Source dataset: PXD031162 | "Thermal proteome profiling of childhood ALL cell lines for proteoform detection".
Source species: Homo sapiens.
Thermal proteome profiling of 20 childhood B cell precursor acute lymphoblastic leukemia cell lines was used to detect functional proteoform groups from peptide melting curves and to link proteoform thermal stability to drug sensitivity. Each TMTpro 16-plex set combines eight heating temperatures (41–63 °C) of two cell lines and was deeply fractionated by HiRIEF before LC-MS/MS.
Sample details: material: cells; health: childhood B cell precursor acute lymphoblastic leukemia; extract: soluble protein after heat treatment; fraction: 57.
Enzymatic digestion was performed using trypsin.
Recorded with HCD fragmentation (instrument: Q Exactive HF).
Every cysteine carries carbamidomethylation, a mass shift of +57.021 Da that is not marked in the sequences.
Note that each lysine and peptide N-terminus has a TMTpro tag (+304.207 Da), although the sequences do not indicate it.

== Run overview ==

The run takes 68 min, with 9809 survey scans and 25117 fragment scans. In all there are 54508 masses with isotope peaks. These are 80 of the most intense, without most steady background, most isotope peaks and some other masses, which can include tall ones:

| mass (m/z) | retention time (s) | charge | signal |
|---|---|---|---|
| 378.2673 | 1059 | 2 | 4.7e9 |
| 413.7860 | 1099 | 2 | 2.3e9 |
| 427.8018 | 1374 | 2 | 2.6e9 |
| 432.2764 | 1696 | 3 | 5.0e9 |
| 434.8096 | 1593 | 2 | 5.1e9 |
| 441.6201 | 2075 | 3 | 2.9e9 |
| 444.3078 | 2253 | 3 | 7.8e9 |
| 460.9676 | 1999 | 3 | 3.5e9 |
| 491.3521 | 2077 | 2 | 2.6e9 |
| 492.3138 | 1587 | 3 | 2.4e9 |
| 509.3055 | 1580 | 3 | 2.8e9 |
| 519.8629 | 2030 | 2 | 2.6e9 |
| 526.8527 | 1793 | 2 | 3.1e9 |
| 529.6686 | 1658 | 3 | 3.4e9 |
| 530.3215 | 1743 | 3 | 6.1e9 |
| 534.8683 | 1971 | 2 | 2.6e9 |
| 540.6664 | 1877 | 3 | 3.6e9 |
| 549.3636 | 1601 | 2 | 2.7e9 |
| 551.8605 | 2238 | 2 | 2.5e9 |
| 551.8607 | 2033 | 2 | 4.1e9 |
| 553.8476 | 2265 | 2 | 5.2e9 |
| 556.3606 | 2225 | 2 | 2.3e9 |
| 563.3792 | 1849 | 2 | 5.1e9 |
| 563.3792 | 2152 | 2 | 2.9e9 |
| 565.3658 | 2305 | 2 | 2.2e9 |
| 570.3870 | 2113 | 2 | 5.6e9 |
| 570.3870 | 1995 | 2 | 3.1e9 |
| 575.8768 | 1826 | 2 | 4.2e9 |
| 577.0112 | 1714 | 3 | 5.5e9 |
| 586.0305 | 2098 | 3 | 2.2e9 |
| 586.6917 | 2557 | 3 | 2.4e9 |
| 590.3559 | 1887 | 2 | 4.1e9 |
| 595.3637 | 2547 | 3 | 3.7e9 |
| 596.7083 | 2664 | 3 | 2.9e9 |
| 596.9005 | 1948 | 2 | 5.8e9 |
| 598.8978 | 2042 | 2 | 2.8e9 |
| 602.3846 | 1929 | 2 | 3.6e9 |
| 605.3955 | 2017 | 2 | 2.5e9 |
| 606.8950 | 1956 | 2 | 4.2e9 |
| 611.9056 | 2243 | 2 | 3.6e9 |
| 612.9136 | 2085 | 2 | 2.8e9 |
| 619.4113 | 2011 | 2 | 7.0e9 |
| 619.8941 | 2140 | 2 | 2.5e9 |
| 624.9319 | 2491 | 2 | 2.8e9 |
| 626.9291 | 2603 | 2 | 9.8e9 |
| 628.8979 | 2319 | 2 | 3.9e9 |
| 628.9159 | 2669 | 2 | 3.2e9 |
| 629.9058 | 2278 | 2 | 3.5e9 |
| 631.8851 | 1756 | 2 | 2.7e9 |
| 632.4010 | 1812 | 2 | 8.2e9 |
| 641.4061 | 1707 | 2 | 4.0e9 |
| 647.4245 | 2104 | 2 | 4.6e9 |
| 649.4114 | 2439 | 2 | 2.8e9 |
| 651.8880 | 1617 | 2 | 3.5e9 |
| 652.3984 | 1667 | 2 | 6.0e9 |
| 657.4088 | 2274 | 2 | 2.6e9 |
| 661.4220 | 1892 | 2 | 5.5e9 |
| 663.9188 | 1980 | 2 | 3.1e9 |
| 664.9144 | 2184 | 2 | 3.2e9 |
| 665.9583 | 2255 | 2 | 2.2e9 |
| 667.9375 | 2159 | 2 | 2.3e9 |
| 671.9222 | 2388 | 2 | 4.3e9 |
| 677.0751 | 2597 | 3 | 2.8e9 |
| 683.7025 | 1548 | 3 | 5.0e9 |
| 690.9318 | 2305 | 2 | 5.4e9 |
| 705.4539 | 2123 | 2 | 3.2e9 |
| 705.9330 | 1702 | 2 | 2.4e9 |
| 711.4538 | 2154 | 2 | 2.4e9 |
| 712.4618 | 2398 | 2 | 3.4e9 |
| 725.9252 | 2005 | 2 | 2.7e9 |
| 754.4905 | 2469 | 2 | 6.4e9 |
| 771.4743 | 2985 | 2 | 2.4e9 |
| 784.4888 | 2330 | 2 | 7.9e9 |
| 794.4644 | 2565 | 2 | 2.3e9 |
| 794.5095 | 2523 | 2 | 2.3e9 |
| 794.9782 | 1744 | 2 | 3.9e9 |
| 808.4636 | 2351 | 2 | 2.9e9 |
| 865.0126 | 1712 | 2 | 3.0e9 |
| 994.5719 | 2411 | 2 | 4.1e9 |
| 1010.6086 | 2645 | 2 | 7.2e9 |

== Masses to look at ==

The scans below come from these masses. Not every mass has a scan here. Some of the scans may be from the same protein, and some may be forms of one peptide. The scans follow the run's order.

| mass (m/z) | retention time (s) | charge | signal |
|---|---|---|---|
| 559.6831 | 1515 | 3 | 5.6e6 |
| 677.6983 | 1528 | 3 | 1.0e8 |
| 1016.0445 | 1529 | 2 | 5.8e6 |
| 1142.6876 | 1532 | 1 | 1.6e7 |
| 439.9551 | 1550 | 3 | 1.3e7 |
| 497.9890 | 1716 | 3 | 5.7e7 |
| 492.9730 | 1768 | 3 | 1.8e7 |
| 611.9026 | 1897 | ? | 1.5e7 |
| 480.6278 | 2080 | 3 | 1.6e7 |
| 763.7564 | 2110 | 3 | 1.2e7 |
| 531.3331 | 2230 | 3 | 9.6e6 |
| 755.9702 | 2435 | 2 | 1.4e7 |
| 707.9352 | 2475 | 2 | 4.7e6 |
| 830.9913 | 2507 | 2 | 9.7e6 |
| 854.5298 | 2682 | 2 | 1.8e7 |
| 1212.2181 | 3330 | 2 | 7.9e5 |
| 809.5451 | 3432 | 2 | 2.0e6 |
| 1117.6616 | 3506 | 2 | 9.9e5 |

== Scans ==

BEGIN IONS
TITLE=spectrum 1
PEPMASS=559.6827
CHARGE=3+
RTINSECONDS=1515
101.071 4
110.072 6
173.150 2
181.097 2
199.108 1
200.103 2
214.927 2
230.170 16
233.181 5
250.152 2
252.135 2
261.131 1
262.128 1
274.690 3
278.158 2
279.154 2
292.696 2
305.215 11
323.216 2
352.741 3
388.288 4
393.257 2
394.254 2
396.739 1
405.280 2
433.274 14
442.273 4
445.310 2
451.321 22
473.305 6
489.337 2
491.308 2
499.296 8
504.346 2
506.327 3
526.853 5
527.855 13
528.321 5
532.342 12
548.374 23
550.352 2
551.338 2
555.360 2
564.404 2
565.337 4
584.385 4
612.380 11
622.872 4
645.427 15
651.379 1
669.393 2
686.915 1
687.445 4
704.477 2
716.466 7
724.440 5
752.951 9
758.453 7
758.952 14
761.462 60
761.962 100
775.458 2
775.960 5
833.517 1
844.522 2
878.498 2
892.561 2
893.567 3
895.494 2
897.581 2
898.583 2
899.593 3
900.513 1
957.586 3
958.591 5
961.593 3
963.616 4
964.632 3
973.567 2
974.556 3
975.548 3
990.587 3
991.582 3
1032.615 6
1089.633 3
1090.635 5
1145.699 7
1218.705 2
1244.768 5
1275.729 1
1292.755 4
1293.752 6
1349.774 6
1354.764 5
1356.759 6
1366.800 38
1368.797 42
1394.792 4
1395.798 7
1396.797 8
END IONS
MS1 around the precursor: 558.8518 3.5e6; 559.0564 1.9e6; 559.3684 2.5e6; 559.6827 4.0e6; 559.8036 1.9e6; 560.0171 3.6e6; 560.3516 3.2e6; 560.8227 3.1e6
Fragment annotation: 451.321 y1 +K, 548.374 y2 +P, 274.690 y2(2+), 704.477 y3 +R, 352.741 y3(2+), 833.517 y4 +E, 1032.615 y6 +AQ, 1145.699 y7 +L, 1244.768 y8 +V, 433.274 b1 +Q, 532.342 b2 +V, 645.427 b3 +L, 716.466 b4 +A, 844.522 b5 +Q, 973.567 b6 +E, 565.337 b7(2+) +R, 687.445 y3-NH3, 405.280 a1, 504.346 a2, 101.071 imm Q, 305.215 whole tag
Proposed peptides:
1) QVLAQERPK, probability 99%

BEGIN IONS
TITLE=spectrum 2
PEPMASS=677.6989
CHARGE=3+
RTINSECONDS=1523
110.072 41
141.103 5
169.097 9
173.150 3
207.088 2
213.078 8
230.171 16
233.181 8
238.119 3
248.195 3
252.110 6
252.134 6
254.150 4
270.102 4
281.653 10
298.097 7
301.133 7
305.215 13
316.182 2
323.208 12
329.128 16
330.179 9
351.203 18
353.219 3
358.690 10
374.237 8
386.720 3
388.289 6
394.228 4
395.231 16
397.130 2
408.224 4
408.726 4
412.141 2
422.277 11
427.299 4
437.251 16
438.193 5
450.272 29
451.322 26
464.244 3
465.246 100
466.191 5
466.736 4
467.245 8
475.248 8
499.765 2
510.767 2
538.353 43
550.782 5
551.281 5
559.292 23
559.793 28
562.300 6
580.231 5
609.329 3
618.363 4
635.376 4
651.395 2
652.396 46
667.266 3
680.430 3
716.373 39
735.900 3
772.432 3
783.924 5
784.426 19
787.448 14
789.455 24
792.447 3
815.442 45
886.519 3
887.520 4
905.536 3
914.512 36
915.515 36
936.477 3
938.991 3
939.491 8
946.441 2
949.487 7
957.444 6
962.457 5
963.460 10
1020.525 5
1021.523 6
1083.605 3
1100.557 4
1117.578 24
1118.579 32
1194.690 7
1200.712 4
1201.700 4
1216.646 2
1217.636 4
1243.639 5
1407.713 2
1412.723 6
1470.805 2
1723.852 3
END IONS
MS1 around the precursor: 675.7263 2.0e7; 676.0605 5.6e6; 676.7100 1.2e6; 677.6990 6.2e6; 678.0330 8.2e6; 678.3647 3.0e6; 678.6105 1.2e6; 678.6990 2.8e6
Fragment annotation: 451.322 y1 +K, 538.353 y2 +S, 652.396 y3 +N, 789.455 y4 +H, 395.231 y4(2+), 949.487 y5 +C, 475.248 y5(2+), 1020.525 y6 +A, 510.767 y6(2+), 1117.578 y7 +P, 559.292 y7(2+), 1216.646 y8 +V, 783.924 y12(2+), 465.246 b1 +C, 562.300 b2 +P, 716.373 b4 +PG, 815.442 b5 +V, 914.512 b6 +V, 635.376 y3-NH3, 772.432 y4-NH3, 386.720 y4-NH3(2+), 466.736 y5-NH3(2+), 1100.557 y7-NH3, 550.782 y7-NH3(2+), 437.251 a1, 787.448 a5, 886.519 a6, 141.103 int(PA-CO), 169.097 int(PA), 252.110 int(HN), 252.134 int(PPG), 254.150 int(PGV), 270.102 int(CH-CO), 298.097 int(CH), 329.128 int(PAC), 351.203 int(PPGV), 353.219 int(PGVV), 412.141 int(CHN), 450.272 int(PPGVV), 466.191 int(PACH), 580.231 int(PACHN), 667.266 int(PACHNS), 110.072 imm H, 305.215 whole tag, 551.281 y7-NH3(2+) M+1, 559.793 y7(2+) M+1, 915.515 b6 M+1, 1021.523 y6 M+1, 1118.579 y7 M+1
Proposed peptides:
1) CPPGVVPACHNSK, probability 99%

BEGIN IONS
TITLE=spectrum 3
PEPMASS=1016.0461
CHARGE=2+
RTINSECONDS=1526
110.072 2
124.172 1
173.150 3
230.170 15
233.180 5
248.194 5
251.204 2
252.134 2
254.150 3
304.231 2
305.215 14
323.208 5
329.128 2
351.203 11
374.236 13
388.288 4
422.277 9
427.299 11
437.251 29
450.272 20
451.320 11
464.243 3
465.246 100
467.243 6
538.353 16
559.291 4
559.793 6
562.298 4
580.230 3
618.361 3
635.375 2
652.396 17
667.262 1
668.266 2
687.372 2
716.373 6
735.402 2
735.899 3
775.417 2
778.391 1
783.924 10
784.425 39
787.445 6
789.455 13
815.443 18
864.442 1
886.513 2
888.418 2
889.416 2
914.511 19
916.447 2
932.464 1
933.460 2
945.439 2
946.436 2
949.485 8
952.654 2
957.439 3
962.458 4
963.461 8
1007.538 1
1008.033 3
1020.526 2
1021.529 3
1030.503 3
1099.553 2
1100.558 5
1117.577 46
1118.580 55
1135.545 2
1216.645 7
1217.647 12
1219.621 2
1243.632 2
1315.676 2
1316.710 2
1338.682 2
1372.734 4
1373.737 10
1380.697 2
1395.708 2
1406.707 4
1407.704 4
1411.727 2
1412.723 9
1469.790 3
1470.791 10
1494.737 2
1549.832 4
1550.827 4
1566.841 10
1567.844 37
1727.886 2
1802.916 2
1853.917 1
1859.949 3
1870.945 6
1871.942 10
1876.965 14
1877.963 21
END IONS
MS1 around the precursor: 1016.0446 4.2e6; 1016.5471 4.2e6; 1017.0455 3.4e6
Same neutral mass as scan 2, at another charge and at about the same time. Recurring here: that scan's y3, y4, y5, y6, y7, y7(2+), y8 and y12(2+).
Fragment annotation: 451.320 y1 +K, 538.353 y2 +S, 652.396 y3 +N, 789.455 y4 +H, 949.485 y5 +C, 1020.526 y6 +A, 1117.577 y7 +P, 559.291 y7(2+), 1216.645 y8 +V, 1372.734 y10 +GV, 1469.790 y11 +P, 735.402 y11(2+), 1566.841 y12 +P, 783.924 y12(2+), 465.246 b1 +C, 562.298 b2 +P, 716.373 b4 +PG, 815.443 b5 +V, 914.511 b6 +V, 635.375 y3-NH3, 932.464 y5-NH3, 1100.558 y7-NH3, 775.417 y12-NH3(2+), 437.251 a1, 787.445 a5, 886.513 a6, 1007.538 prec-NH3(2+), 252.134 int(PPG), 254.150 int(PGV), 329.128 int(PAC), 351.203 int(PPGV), 450.272 int(PPGVV), 580.230 int(PACHN), 667.262 int(PACHNS), 110.072 imm H, 305.215 whole tag, 559.793 y7(2+) M+1, 735.899 y11(2+) M+1, 1008.033 prec-NH3(2+) M+1, 1021.529 y6 M+1, 1118.580 y7 M+1
Proposed peptides:
1) CPPGVVPACHNSK, probability 99%

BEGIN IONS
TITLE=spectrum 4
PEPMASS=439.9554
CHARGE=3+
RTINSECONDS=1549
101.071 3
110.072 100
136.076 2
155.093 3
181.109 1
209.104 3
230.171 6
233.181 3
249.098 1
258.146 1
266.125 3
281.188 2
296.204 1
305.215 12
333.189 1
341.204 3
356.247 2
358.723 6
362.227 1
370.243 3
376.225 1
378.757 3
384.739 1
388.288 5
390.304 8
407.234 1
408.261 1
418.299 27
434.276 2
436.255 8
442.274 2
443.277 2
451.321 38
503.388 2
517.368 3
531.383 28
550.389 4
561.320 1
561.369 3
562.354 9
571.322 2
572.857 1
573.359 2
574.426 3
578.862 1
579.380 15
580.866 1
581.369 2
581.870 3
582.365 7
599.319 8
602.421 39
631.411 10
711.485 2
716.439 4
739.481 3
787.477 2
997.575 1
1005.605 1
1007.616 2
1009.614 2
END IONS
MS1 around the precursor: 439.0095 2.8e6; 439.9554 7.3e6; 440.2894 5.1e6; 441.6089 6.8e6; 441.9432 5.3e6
Fragment annotation: 451.321 y1 +K, 579.380 y3 +AG, 716.439 y4 +H, 358.723 y4(2+), 787.477 y5 +A, 418.299 b1 +L, 531.383 b2 +I, 602.421 b3 +A, 739.481 b4 +H, 370.243 b4(2+), 434.276 b6(2+) +AG, 561.369 y3-H2O, 562.354 y3-NH3, 442.274 y6-NH3(2+), 390.304 a1, 503.388 a2, 574.426 a3, 711.485 a4, 181.109 int(AH-CO), 209.104 int(AH), 266.125 int(HAG), 110.072 imm H, 305.215 whole tag
Proposed peptides:
1) LIAHAGK, probability 70%
2) something else, probability 30%

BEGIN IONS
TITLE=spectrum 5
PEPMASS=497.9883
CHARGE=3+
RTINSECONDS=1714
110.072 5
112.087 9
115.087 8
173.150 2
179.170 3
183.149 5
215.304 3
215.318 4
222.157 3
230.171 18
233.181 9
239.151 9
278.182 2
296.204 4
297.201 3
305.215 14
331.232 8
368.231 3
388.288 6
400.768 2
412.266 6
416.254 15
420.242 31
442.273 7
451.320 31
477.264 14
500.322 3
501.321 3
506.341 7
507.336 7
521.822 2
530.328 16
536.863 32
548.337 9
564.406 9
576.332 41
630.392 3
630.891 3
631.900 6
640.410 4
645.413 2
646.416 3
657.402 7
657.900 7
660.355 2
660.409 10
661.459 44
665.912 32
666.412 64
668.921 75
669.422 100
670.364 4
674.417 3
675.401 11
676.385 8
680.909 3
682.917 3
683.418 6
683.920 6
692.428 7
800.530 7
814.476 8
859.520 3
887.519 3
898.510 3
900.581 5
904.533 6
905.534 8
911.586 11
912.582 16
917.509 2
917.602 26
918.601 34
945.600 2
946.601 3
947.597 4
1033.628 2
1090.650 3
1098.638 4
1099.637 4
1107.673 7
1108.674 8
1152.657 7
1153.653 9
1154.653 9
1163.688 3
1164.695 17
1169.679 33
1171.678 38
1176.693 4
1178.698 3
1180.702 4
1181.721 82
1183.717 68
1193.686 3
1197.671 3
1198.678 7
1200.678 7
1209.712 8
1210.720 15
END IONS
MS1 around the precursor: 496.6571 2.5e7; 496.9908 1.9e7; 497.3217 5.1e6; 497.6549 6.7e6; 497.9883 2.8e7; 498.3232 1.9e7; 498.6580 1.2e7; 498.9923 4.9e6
Fragment annotation: 451.320 y1 +K, 564.406 y2 +L, 661.459 y3 +P, 331.232 y3(2+), 536.863 y7(2+), 420.242 b1 +D, 477.264 b2 +G, 576.332 b3 +V, 675.401 b4 +V, 416.254 b5(2+) +R, 800.530 y4-NH3, 400.768 y4-NH3(2+), 814.476 b5-NH3, 548.337 a3, 412.266 int(GVVR), 112.087 imm R-NH3, 305.215 whole tag
Proposed peptides:
1) DGVVRPLK, probability 99%

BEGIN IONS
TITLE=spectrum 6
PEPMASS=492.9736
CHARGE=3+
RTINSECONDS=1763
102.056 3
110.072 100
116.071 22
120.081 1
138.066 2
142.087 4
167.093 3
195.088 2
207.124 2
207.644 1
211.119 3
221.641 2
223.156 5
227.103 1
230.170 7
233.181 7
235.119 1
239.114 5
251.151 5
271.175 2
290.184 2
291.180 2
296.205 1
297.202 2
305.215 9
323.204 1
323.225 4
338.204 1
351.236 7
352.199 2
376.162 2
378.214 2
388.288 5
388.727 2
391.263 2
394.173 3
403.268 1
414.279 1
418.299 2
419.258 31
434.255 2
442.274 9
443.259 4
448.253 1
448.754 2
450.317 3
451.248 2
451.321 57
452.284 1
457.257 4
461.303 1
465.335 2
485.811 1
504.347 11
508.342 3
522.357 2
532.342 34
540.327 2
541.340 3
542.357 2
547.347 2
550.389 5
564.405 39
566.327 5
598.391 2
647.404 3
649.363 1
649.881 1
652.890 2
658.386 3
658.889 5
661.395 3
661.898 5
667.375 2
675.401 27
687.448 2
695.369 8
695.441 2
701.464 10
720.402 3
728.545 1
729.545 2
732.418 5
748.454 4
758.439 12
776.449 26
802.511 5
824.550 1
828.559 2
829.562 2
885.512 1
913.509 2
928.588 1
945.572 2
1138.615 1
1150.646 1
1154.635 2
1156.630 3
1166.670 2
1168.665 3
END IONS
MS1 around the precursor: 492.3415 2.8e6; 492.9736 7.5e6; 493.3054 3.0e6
Fragment annotation: 451.321 y1 +K, 564.405 y2 +L, 701.464 y3 +H, 351.236 y3(2+), 802.511 y4 +T, 945.572 y5 +E(me), 419.258 b1 +N, 532.342 b2 +I, 675.401 b3 +E(me), 776.449 b4 +T, 913.509 b5 +H, 457.257 b5(2+), 758.439 b4-H2O, 448.253 b5-H2O(2+), 391.263 a1, 504.347 a2, 647.404 a3, 748.454 a4, 885.512 a5, 211.119 int(TH-CO), 223.156 int(HL-CO), 239.114 int(TH), 251.151 int(HL), 352.199 int(THL), 110.072 imm H, 305.215 whole tag, 448.754 b5-H2O(2+) M+1
Proposed peptides:
1) NIE(me)THLK, probability 90%

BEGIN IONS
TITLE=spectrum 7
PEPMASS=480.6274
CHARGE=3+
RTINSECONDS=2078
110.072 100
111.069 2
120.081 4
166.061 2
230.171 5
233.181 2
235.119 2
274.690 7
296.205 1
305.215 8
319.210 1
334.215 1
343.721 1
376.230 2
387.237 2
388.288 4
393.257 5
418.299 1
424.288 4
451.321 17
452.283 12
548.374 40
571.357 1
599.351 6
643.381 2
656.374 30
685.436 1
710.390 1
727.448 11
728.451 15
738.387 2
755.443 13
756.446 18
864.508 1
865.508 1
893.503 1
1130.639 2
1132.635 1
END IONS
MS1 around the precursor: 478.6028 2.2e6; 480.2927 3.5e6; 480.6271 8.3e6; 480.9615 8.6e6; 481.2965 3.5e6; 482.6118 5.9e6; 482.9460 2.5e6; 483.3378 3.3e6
Fragment annotation: 451.321 y1 +K, 548.374 y2 +P, 274.690 y2(2+), 685.436 y3 +H, 452.283 b1 +F, 599.351 b2 +F, 656.374 b3 +G, 755.443 b4 +V, 424.288 a1, 571.357 a2, 727.448 a4, 235.119 int(HP), 110.072 imm H, 120.081 imm F, 305.215 whole tag
Proposed peptides:
1) FFGVHPK, probability 99%

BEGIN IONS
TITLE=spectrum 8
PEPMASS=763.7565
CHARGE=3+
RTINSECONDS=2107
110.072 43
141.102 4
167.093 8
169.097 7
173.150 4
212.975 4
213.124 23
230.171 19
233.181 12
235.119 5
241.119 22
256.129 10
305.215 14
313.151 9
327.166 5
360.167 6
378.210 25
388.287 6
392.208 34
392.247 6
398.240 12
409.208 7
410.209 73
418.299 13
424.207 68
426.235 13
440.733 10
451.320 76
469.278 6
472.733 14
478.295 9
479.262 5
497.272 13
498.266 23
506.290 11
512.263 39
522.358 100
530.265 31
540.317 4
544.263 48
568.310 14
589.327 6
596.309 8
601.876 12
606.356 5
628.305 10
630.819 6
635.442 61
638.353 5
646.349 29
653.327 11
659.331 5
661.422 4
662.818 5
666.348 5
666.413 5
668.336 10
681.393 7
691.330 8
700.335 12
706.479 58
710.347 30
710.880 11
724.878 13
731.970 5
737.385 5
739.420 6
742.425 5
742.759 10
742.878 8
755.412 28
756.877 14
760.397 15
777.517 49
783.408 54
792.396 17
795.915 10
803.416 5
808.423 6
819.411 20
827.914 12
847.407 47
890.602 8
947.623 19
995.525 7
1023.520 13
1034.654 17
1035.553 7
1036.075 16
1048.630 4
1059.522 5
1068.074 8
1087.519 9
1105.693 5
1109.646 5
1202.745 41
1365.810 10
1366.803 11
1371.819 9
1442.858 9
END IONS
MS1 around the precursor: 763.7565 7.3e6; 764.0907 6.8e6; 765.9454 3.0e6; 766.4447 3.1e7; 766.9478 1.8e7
Fragment annotation: 451.320 y1 +K, 522.358 y2 +A, 635.442 y3 +L, 706.479 y4 +A, 777.517 y5 +A, 890.602 y6 +L, 947.623 y7 +G, 1034.654 y8 +S, 1105.693 y9 +A, 1202.745 y10 +P, 601.876 y10(2+), 1442.858 y12 +PE(me), 392.247 b1 +S, 506.290 b2 +N, 653.327 b3 +M(ox), 710.347 b4 +G, 847.407 b5 +H, 424.207 b5(2+), 472.733 b6(2+) +P, 1087.519 b7 +E(me), 544.263 b7(2+), 628.305 b9(2+) +PA, 700.335 b11(2+) +SG, 756.877 b12(2+) +L, 792.396 b13(2+) +A, 827.914 b14(2+) +A, 589.327 b3-CH4SO, 646.349 b4-CH4SO, 783.408 b5-CH4SO, 1023.520 b7-CH4SO, 662.818 b10-H2O(2+), 691.330 b11-H2O(2+), 478.295 a2, 819.411 a5, 1059.522 a7, 742.425 prec-CH4SO(3+), 141.102 int(PA-CO), 169.097 int(PA), 213.124 int(PE(me)-CO), 235.119 int(HP), 241.119 int(PE(me)), 256.129 int(PAS), 313.151 int(PASG), 409.208 int(PE(me)PA), 426.235 int(PASGL), 497.272 int(PASGLA), 110.072 imm H, 305.215 whole tag, 742.759 prec-CH4SO(3+) M+1
Proposed peptides:
1) SNM(ox)GHPE(me)PASGLAALAK, probability 90%

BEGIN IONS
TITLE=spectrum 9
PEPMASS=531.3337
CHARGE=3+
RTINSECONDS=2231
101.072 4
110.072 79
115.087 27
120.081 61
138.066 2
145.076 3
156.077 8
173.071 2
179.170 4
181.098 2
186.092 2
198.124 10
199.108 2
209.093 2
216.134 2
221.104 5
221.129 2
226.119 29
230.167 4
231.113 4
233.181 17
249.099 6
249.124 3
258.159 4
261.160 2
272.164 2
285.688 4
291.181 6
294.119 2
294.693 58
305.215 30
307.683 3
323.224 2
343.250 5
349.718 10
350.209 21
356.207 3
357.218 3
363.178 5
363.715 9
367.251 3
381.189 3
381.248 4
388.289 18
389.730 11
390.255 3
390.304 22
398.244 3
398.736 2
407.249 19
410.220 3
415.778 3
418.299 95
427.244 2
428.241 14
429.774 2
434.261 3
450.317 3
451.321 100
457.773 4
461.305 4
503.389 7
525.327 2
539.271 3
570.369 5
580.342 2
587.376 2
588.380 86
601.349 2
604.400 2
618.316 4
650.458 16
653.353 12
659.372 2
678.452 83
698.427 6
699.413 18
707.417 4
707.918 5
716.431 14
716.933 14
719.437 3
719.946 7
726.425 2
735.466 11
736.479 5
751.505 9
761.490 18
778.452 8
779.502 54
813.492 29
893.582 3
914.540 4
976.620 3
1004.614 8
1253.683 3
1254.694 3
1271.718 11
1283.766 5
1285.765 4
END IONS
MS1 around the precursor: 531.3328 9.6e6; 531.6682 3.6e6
Fragment annotation: 451.321 y1 +K, 588.380 y2 +H, 294.693 y2(2+), 813.492 y4 +PQ, 407.249 y4(2+), 914.540 y5 +T, 457.773 y5(2+), 418.299 b1 +L, 678.452 b3 +LF, 779.502 b4 +T, 1004.614 b6 +PQ, 570.369 y2-H2O, 698.427 y3-H2O, 699.413 y3-NH3, 350.209 y3-NH3(2+), 398.736 y4-NH3(2+), 761.490 b4-H2O, 390.304 a1, 503.389 a2, 650.458 a3, 751.505 a4, 976.620 a6, 525.327 prec-H2O(3+), 181.098 int(TP-H2O), 198.124 int(PQ-CO), 199.108 int(TP), 221.129 int(FT-CO), 226.119 int(PQ), 231.113 int(FT-H2O), 249.124 int(FT), 261.160 int(LF), 363.178 int(PQH), 101.072 imm Q, 110.072 imm H, 120.081 imm F, 305.215 whole tag
Proposed peptides:
1) LLFTPQHK, probability 99%

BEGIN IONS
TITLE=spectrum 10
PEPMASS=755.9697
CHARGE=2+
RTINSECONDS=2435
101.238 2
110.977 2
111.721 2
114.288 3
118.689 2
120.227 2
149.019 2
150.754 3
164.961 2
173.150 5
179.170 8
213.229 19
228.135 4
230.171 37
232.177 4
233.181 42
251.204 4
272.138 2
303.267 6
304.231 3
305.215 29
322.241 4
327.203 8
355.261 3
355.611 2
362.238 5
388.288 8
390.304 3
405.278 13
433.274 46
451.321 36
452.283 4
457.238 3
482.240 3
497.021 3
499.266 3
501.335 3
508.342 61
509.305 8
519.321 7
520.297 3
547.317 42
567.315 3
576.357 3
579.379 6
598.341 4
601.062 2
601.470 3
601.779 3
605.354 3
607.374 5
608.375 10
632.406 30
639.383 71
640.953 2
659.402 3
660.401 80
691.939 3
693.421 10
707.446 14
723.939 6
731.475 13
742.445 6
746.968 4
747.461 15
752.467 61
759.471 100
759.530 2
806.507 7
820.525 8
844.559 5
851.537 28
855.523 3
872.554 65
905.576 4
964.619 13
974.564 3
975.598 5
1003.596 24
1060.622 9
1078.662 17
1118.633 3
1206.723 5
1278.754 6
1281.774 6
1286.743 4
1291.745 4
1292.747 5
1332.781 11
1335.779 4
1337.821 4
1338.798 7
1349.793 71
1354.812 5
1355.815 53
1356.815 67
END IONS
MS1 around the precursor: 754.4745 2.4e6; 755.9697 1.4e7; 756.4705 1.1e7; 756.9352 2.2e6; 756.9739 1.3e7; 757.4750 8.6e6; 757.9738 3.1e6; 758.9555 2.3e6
Fragment annotation: 451.321 y1 +K, 508.342 y2 +G, 639.383 y3 +M, 752.467 y4 +I, 851.537 y5 +V, 964.619 y6 +L, 1078.662 y7 +N, 433.274 b1 +Q, 547.317 b2 +N, 660.401 b3 +L, 759.471 b4 +V, 872.554 b5 +I, 1003.596 b6 +M, 1060.622 b7 +G, 742.445 b4-NH3, 855.523 b5-NH3, 405.278 a1, 519.321 a2, 632.406 a3, 731.475 a4, 844.559 a5, 975.598 a6, 746.968 prec-H2O(2+), 747.461 prec-NH3(2+), 228.135 int(NL), 327.203 int(NLV), 305.215 whole tag
Proposed peptides:
1) QNLVIMGK, probability 99%

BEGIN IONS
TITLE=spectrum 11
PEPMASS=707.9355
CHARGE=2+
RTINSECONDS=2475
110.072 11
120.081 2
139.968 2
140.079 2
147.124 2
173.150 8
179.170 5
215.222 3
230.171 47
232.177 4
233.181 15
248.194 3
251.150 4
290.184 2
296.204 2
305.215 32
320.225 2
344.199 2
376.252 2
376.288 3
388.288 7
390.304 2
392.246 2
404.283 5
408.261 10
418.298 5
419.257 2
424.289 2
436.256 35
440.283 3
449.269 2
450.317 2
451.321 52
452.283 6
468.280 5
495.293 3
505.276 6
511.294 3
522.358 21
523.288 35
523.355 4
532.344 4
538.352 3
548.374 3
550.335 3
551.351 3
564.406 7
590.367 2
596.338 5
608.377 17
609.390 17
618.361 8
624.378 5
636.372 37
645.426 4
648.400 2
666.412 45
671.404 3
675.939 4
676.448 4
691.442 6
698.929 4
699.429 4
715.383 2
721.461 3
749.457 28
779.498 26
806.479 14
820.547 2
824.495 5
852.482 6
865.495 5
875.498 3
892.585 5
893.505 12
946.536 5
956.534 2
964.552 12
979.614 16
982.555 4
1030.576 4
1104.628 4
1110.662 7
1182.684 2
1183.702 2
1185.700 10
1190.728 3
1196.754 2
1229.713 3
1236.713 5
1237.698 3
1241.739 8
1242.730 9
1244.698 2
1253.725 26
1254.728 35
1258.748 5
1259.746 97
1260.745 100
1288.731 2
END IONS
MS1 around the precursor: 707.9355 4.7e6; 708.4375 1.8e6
Fragment annotation: 451.321 y1 +K, 522.358 y2 +A, 609.390 y3 +S, 666.412 y4 +G, 779.498 y5 +L, 892.585 y6 +I, 979.614 y7 +S, 436.256 b1 +M, 523.288 b2 +S, 636.372 b3 +I, 749.457 b4 +L, 806.479 b5 +G, 893.505 b6 +S, 964.552 b7 +A, 648.400 y4-H2O, 505.276 b2-H2O, 618.361 b3-H2O, 875.498 b6-H2O, 946.536 b7-H2O, 408.261 a1, 495.293 a2, 608.377 a3, 721.461 a4, 698.929 prec-H2O(2+), 305.215 whole tag, 699.429 prec-H2O(2+) M+1
Proposed peptides:
1) MSILGSAK, probability 99%

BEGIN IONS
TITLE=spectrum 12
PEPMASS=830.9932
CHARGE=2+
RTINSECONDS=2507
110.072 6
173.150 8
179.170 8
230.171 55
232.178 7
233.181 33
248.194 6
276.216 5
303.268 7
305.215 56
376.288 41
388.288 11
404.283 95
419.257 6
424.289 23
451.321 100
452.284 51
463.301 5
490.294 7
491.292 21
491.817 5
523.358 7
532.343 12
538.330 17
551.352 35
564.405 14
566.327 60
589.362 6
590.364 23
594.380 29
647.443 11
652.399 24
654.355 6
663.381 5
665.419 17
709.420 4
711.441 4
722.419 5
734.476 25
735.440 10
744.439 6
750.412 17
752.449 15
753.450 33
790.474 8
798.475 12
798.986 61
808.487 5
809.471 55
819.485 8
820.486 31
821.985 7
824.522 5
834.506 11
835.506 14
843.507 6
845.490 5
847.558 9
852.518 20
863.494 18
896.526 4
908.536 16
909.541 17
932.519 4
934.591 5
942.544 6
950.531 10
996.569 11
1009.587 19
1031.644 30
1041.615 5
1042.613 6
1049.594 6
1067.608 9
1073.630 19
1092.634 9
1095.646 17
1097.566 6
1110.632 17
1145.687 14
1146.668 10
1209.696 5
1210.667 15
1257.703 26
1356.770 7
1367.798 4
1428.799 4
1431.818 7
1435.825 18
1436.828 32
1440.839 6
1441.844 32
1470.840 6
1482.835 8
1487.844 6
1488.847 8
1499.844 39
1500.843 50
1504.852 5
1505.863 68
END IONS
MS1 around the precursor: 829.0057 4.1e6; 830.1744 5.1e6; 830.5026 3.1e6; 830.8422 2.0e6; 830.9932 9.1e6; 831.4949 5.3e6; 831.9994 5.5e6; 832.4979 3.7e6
Fragment annotation: 451.321 y1 +K, 594.380 y2 +E(me), 665.419 y3 +A, 752.449 y4 +S, 809.471 y5 +G, 908.536 y6 +V, 1009.587 y7 +T, 1110.632 y8 +T, 1257.703 y9 +F, 404.283 b1 +V, 551.352 b2 +F, 652.399 b3 +T, 753.450 b4 +T, 852.518 b5 +V, 909.541 b6 +G, 996.569 b7 +S, 1067.608 b8 +A, 1210.667 b9 +E(me), 1092.634 y8-H2O, 735.440 b4-H2O, 834.506 b5-H2O, 1049.594 b8-H2O, 376.288 a1, 523.358 a2, 824.522 a5, 821.985 prec-H2O(2+), 305.215 whole tag
Proposed peptides:
1) VFTTVGSAE(me)K, probability 90%

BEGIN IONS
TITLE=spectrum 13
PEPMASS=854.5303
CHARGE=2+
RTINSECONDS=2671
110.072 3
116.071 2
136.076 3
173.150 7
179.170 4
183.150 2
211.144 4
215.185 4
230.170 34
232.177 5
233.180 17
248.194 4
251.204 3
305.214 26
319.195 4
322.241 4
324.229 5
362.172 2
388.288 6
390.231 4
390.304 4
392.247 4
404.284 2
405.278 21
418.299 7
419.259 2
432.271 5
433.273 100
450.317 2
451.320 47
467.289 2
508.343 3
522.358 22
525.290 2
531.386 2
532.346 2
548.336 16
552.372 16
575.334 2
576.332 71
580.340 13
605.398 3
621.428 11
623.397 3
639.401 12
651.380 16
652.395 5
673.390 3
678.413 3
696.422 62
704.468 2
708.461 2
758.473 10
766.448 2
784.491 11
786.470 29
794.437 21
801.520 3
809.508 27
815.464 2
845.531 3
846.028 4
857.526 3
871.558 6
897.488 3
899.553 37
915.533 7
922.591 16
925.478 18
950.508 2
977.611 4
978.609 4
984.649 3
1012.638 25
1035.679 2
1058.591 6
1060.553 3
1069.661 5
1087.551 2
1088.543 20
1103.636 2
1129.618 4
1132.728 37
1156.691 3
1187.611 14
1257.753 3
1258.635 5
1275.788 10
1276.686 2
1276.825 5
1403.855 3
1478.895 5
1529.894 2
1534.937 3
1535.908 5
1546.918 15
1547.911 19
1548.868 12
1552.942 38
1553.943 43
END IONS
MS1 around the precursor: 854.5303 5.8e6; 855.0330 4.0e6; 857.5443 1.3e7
Fragment annotation: 451.320 y1 +K, 552.372 y2 +T, 639.401 y3 +S, 696.422 y4 +G, 809.508 y5 +I, 922.591 y6 +L, 1035.679 y7 +L, 1132.728 y8 +P, 1275.788 y9 +E(me), 433.273 b1 +Q, 576.332 b2 +E(me), 673.390 b3 +P, 786.470 b4 +L, 899.553 b5 +L, 1012.638 b6 +I, 1069.661 b7 +G, 1156.691 b8 +S, 678.413 y4-H2O, 405.278 a1, 548.336 a2, 758.473 a4, 871.558 a5, 984.649 a6, 845.531 prec-H2O(2+), 183.150 int(PL-CO), 211.144 int(PL), 324.229 int(PLL), 467.289 int(E(me)PLL), 305.214 whole tag, 846.028 prec-H2O(2+) M+1
Proposed peptides:
1) QE(me)PLLIGSTK, probability 90%

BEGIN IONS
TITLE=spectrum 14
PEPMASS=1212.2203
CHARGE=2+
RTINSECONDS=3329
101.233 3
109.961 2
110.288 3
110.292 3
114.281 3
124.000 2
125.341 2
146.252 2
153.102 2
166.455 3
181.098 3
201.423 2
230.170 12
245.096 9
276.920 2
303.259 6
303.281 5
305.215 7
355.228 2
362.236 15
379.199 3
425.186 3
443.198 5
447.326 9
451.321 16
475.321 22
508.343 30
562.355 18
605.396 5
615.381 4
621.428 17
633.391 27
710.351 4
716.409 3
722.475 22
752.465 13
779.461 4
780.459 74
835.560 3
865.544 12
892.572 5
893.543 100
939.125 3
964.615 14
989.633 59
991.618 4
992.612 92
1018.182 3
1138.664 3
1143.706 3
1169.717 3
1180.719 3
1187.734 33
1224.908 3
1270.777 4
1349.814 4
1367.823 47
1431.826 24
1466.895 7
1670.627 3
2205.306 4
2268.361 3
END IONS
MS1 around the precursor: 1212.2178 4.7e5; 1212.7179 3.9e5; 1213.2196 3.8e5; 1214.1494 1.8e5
Fragment annotation: 451.321 y1 +K, 508.343 y2 +G, 621.428 y3 +L, 722.475 y4 +T, 835.560 y5 +L, 892.572 y6 +G, 989.633 y7 +P, 1187.734 y9 +PT, 1431.826 y11 +PM(ox), 716.409 y11(2+), 362.236 b1 +G, 475.321 b2 +I, 562.355 b3 +S, 633.391 b4 +A, 780.459 b5 +F, 893.543 b6 +L, 992.612 b7 +V, 1169.717 y9-H2O, 1270.777 y10-CH4SO, 1367.823 y11-CH4SO, 1466.895 y12-CH4SO, 615.381 b4-H2O, 447.326 a2, 605.396 a4, 752.465 a5, 865.544 a6, 964.615 a7, 245.096 int(PM(ox)), 443.198 int(PM(ox)PT), 305.215 whole tag
Proposed peptides:
1) GISAFLVPM(ox)PTPGLTLGK, probability 99%

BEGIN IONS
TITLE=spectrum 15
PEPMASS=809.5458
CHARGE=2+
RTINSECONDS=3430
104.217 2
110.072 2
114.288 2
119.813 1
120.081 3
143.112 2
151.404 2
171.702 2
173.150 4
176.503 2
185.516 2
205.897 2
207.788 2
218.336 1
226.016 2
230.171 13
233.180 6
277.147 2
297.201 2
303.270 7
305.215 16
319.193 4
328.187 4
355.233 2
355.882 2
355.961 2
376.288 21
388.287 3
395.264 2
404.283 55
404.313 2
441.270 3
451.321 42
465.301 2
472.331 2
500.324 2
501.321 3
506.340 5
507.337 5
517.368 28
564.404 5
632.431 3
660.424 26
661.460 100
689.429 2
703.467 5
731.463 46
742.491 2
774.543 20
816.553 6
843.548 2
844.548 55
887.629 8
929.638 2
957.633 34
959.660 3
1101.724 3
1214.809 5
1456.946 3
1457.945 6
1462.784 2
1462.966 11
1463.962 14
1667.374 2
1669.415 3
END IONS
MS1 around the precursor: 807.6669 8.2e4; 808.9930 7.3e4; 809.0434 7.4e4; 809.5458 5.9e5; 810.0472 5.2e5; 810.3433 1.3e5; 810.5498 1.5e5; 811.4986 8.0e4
Fragment annotation: 451.321 y1 +K, 564.404 y2 +L, 661.460 y3 +P, 774.543 y4 +L, 887.629 y5 +L, 1101.724 y7 +E(me)A, 1214.809 y8 +L, 404.283 b1 +V, 517.368 b2 +L, 660.424 b3 +E(me), 731.463 b4 +A, 844.548 b5 +L, 957.633 b6 +L, 376.288 a1, 632.431 a3, 703.467 a4, 816.553 a5, 929.638 a6, 328.187 int(LE(me)A), 395.264 int(ALLP), 441.270 int(LE(me)AL), 305.215 whole tag
Proposed peptides:
1) VLE(me)ALLPLK, probability 90%

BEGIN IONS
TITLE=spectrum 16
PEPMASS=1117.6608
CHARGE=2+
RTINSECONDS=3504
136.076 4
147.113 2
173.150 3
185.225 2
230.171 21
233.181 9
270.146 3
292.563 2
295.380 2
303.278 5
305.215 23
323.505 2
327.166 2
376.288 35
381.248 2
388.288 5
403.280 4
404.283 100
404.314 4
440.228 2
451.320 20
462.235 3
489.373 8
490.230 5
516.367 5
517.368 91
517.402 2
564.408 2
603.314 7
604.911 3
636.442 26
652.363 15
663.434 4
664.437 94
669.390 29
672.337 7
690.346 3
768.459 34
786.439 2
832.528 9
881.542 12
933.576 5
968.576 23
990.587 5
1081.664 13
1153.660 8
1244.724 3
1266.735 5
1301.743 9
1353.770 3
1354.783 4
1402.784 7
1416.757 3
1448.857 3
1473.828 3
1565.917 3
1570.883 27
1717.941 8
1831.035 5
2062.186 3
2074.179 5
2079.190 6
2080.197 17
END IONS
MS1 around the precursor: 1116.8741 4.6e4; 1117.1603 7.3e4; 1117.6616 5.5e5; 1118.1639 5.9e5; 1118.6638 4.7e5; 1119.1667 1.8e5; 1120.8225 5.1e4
Fragment annotation: 451.320 y1 +K, 669.390 y2 +W(diox), 768.459 y3 +V, 881.542 y4 +I, 968.576 y5 +S, 1081.664 y6 +L, 1244.724 y7 +Y, 1301.743 y8 +G, 1402.784 y9 +T, 1473.828 y10 +A, 1570.883 y11 +P, 1717.941 y12 +F, 1831.035 y13 +L, 404.283 b1 +V, 517.368 b2 +L, 664.437 b3 +F, 832.528 b5 +PA, 933.576 b6 +T, 990.587 b7 +G, 1153.660 b8 +Y, 1266.735 b9 +L, 1353.770 b10 +S, 1565.917 b12 +IV, 652.363 y2-NH3, 1448.857 b11-H2O, 376.288 a1, 489.373 a2, 636.442 a3, 270.146 int(PAT), 327.166 int(PATG), 490.230 int(PATGY), 603.314 int(PATGYL), 136.076 imm Y, 305.215 whole tag, 1354.783 b10 M+1
Proposed peptides:
1) VLFPATGYLSIVW(diox)K, probability 90%

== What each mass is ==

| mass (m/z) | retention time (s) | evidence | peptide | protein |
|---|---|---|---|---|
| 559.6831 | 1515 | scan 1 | QVLAQERPK | FASN |
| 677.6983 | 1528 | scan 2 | CPPGVVPACHNSK | FASN |
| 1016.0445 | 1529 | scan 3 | CPPGVVPACHNSK | FASN |
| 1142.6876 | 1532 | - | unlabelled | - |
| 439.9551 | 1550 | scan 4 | LIAHAGK (uncertain) | - |
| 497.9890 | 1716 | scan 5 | DGVVRPLK | FASN |
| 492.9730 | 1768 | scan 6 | NIE(me)THLK | NCKAP1L |
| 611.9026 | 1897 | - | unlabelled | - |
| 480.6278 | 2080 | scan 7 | FFGVHPK | FASN |
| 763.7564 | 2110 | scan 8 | SNM(ox)GHPE(me)PASGLAALAK | FASN |
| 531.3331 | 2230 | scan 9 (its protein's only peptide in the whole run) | LLFTPQHK | FERMT1 (rests on one peptide) |
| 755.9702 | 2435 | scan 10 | QNLVIMGK | DHFR |
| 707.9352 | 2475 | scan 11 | MSILGSAK | FASN |
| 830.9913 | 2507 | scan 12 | VFTTVGSAE(me)K | FASN |
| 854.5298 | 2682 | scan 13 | QE(me)PLLIGSTK | FASN |
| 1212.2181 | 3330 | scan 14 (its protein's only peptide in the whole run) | GISAFLVPM(ox)PTPGLTLGK | ACADS (rests on one peptide) |
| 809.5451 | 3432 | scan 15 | VLE(me)ALLPLK | FASN |
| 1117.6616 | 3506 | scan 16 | VLFPATGYLSIVW(diox)K | FASN |

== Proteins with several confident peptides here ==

- Scans 1, 2, 3, 5, 7, 8, 11, 12, 13, 15 and 16: 10 peptides of Fatty acid synthase (FASN, P49327). These scans cover residues 64-70, 317-343, 634-646, 884-897, 1036-1043, 1200-1208, 1695-1704, 1820-1827 and 2383-2391 of its 2511 residues.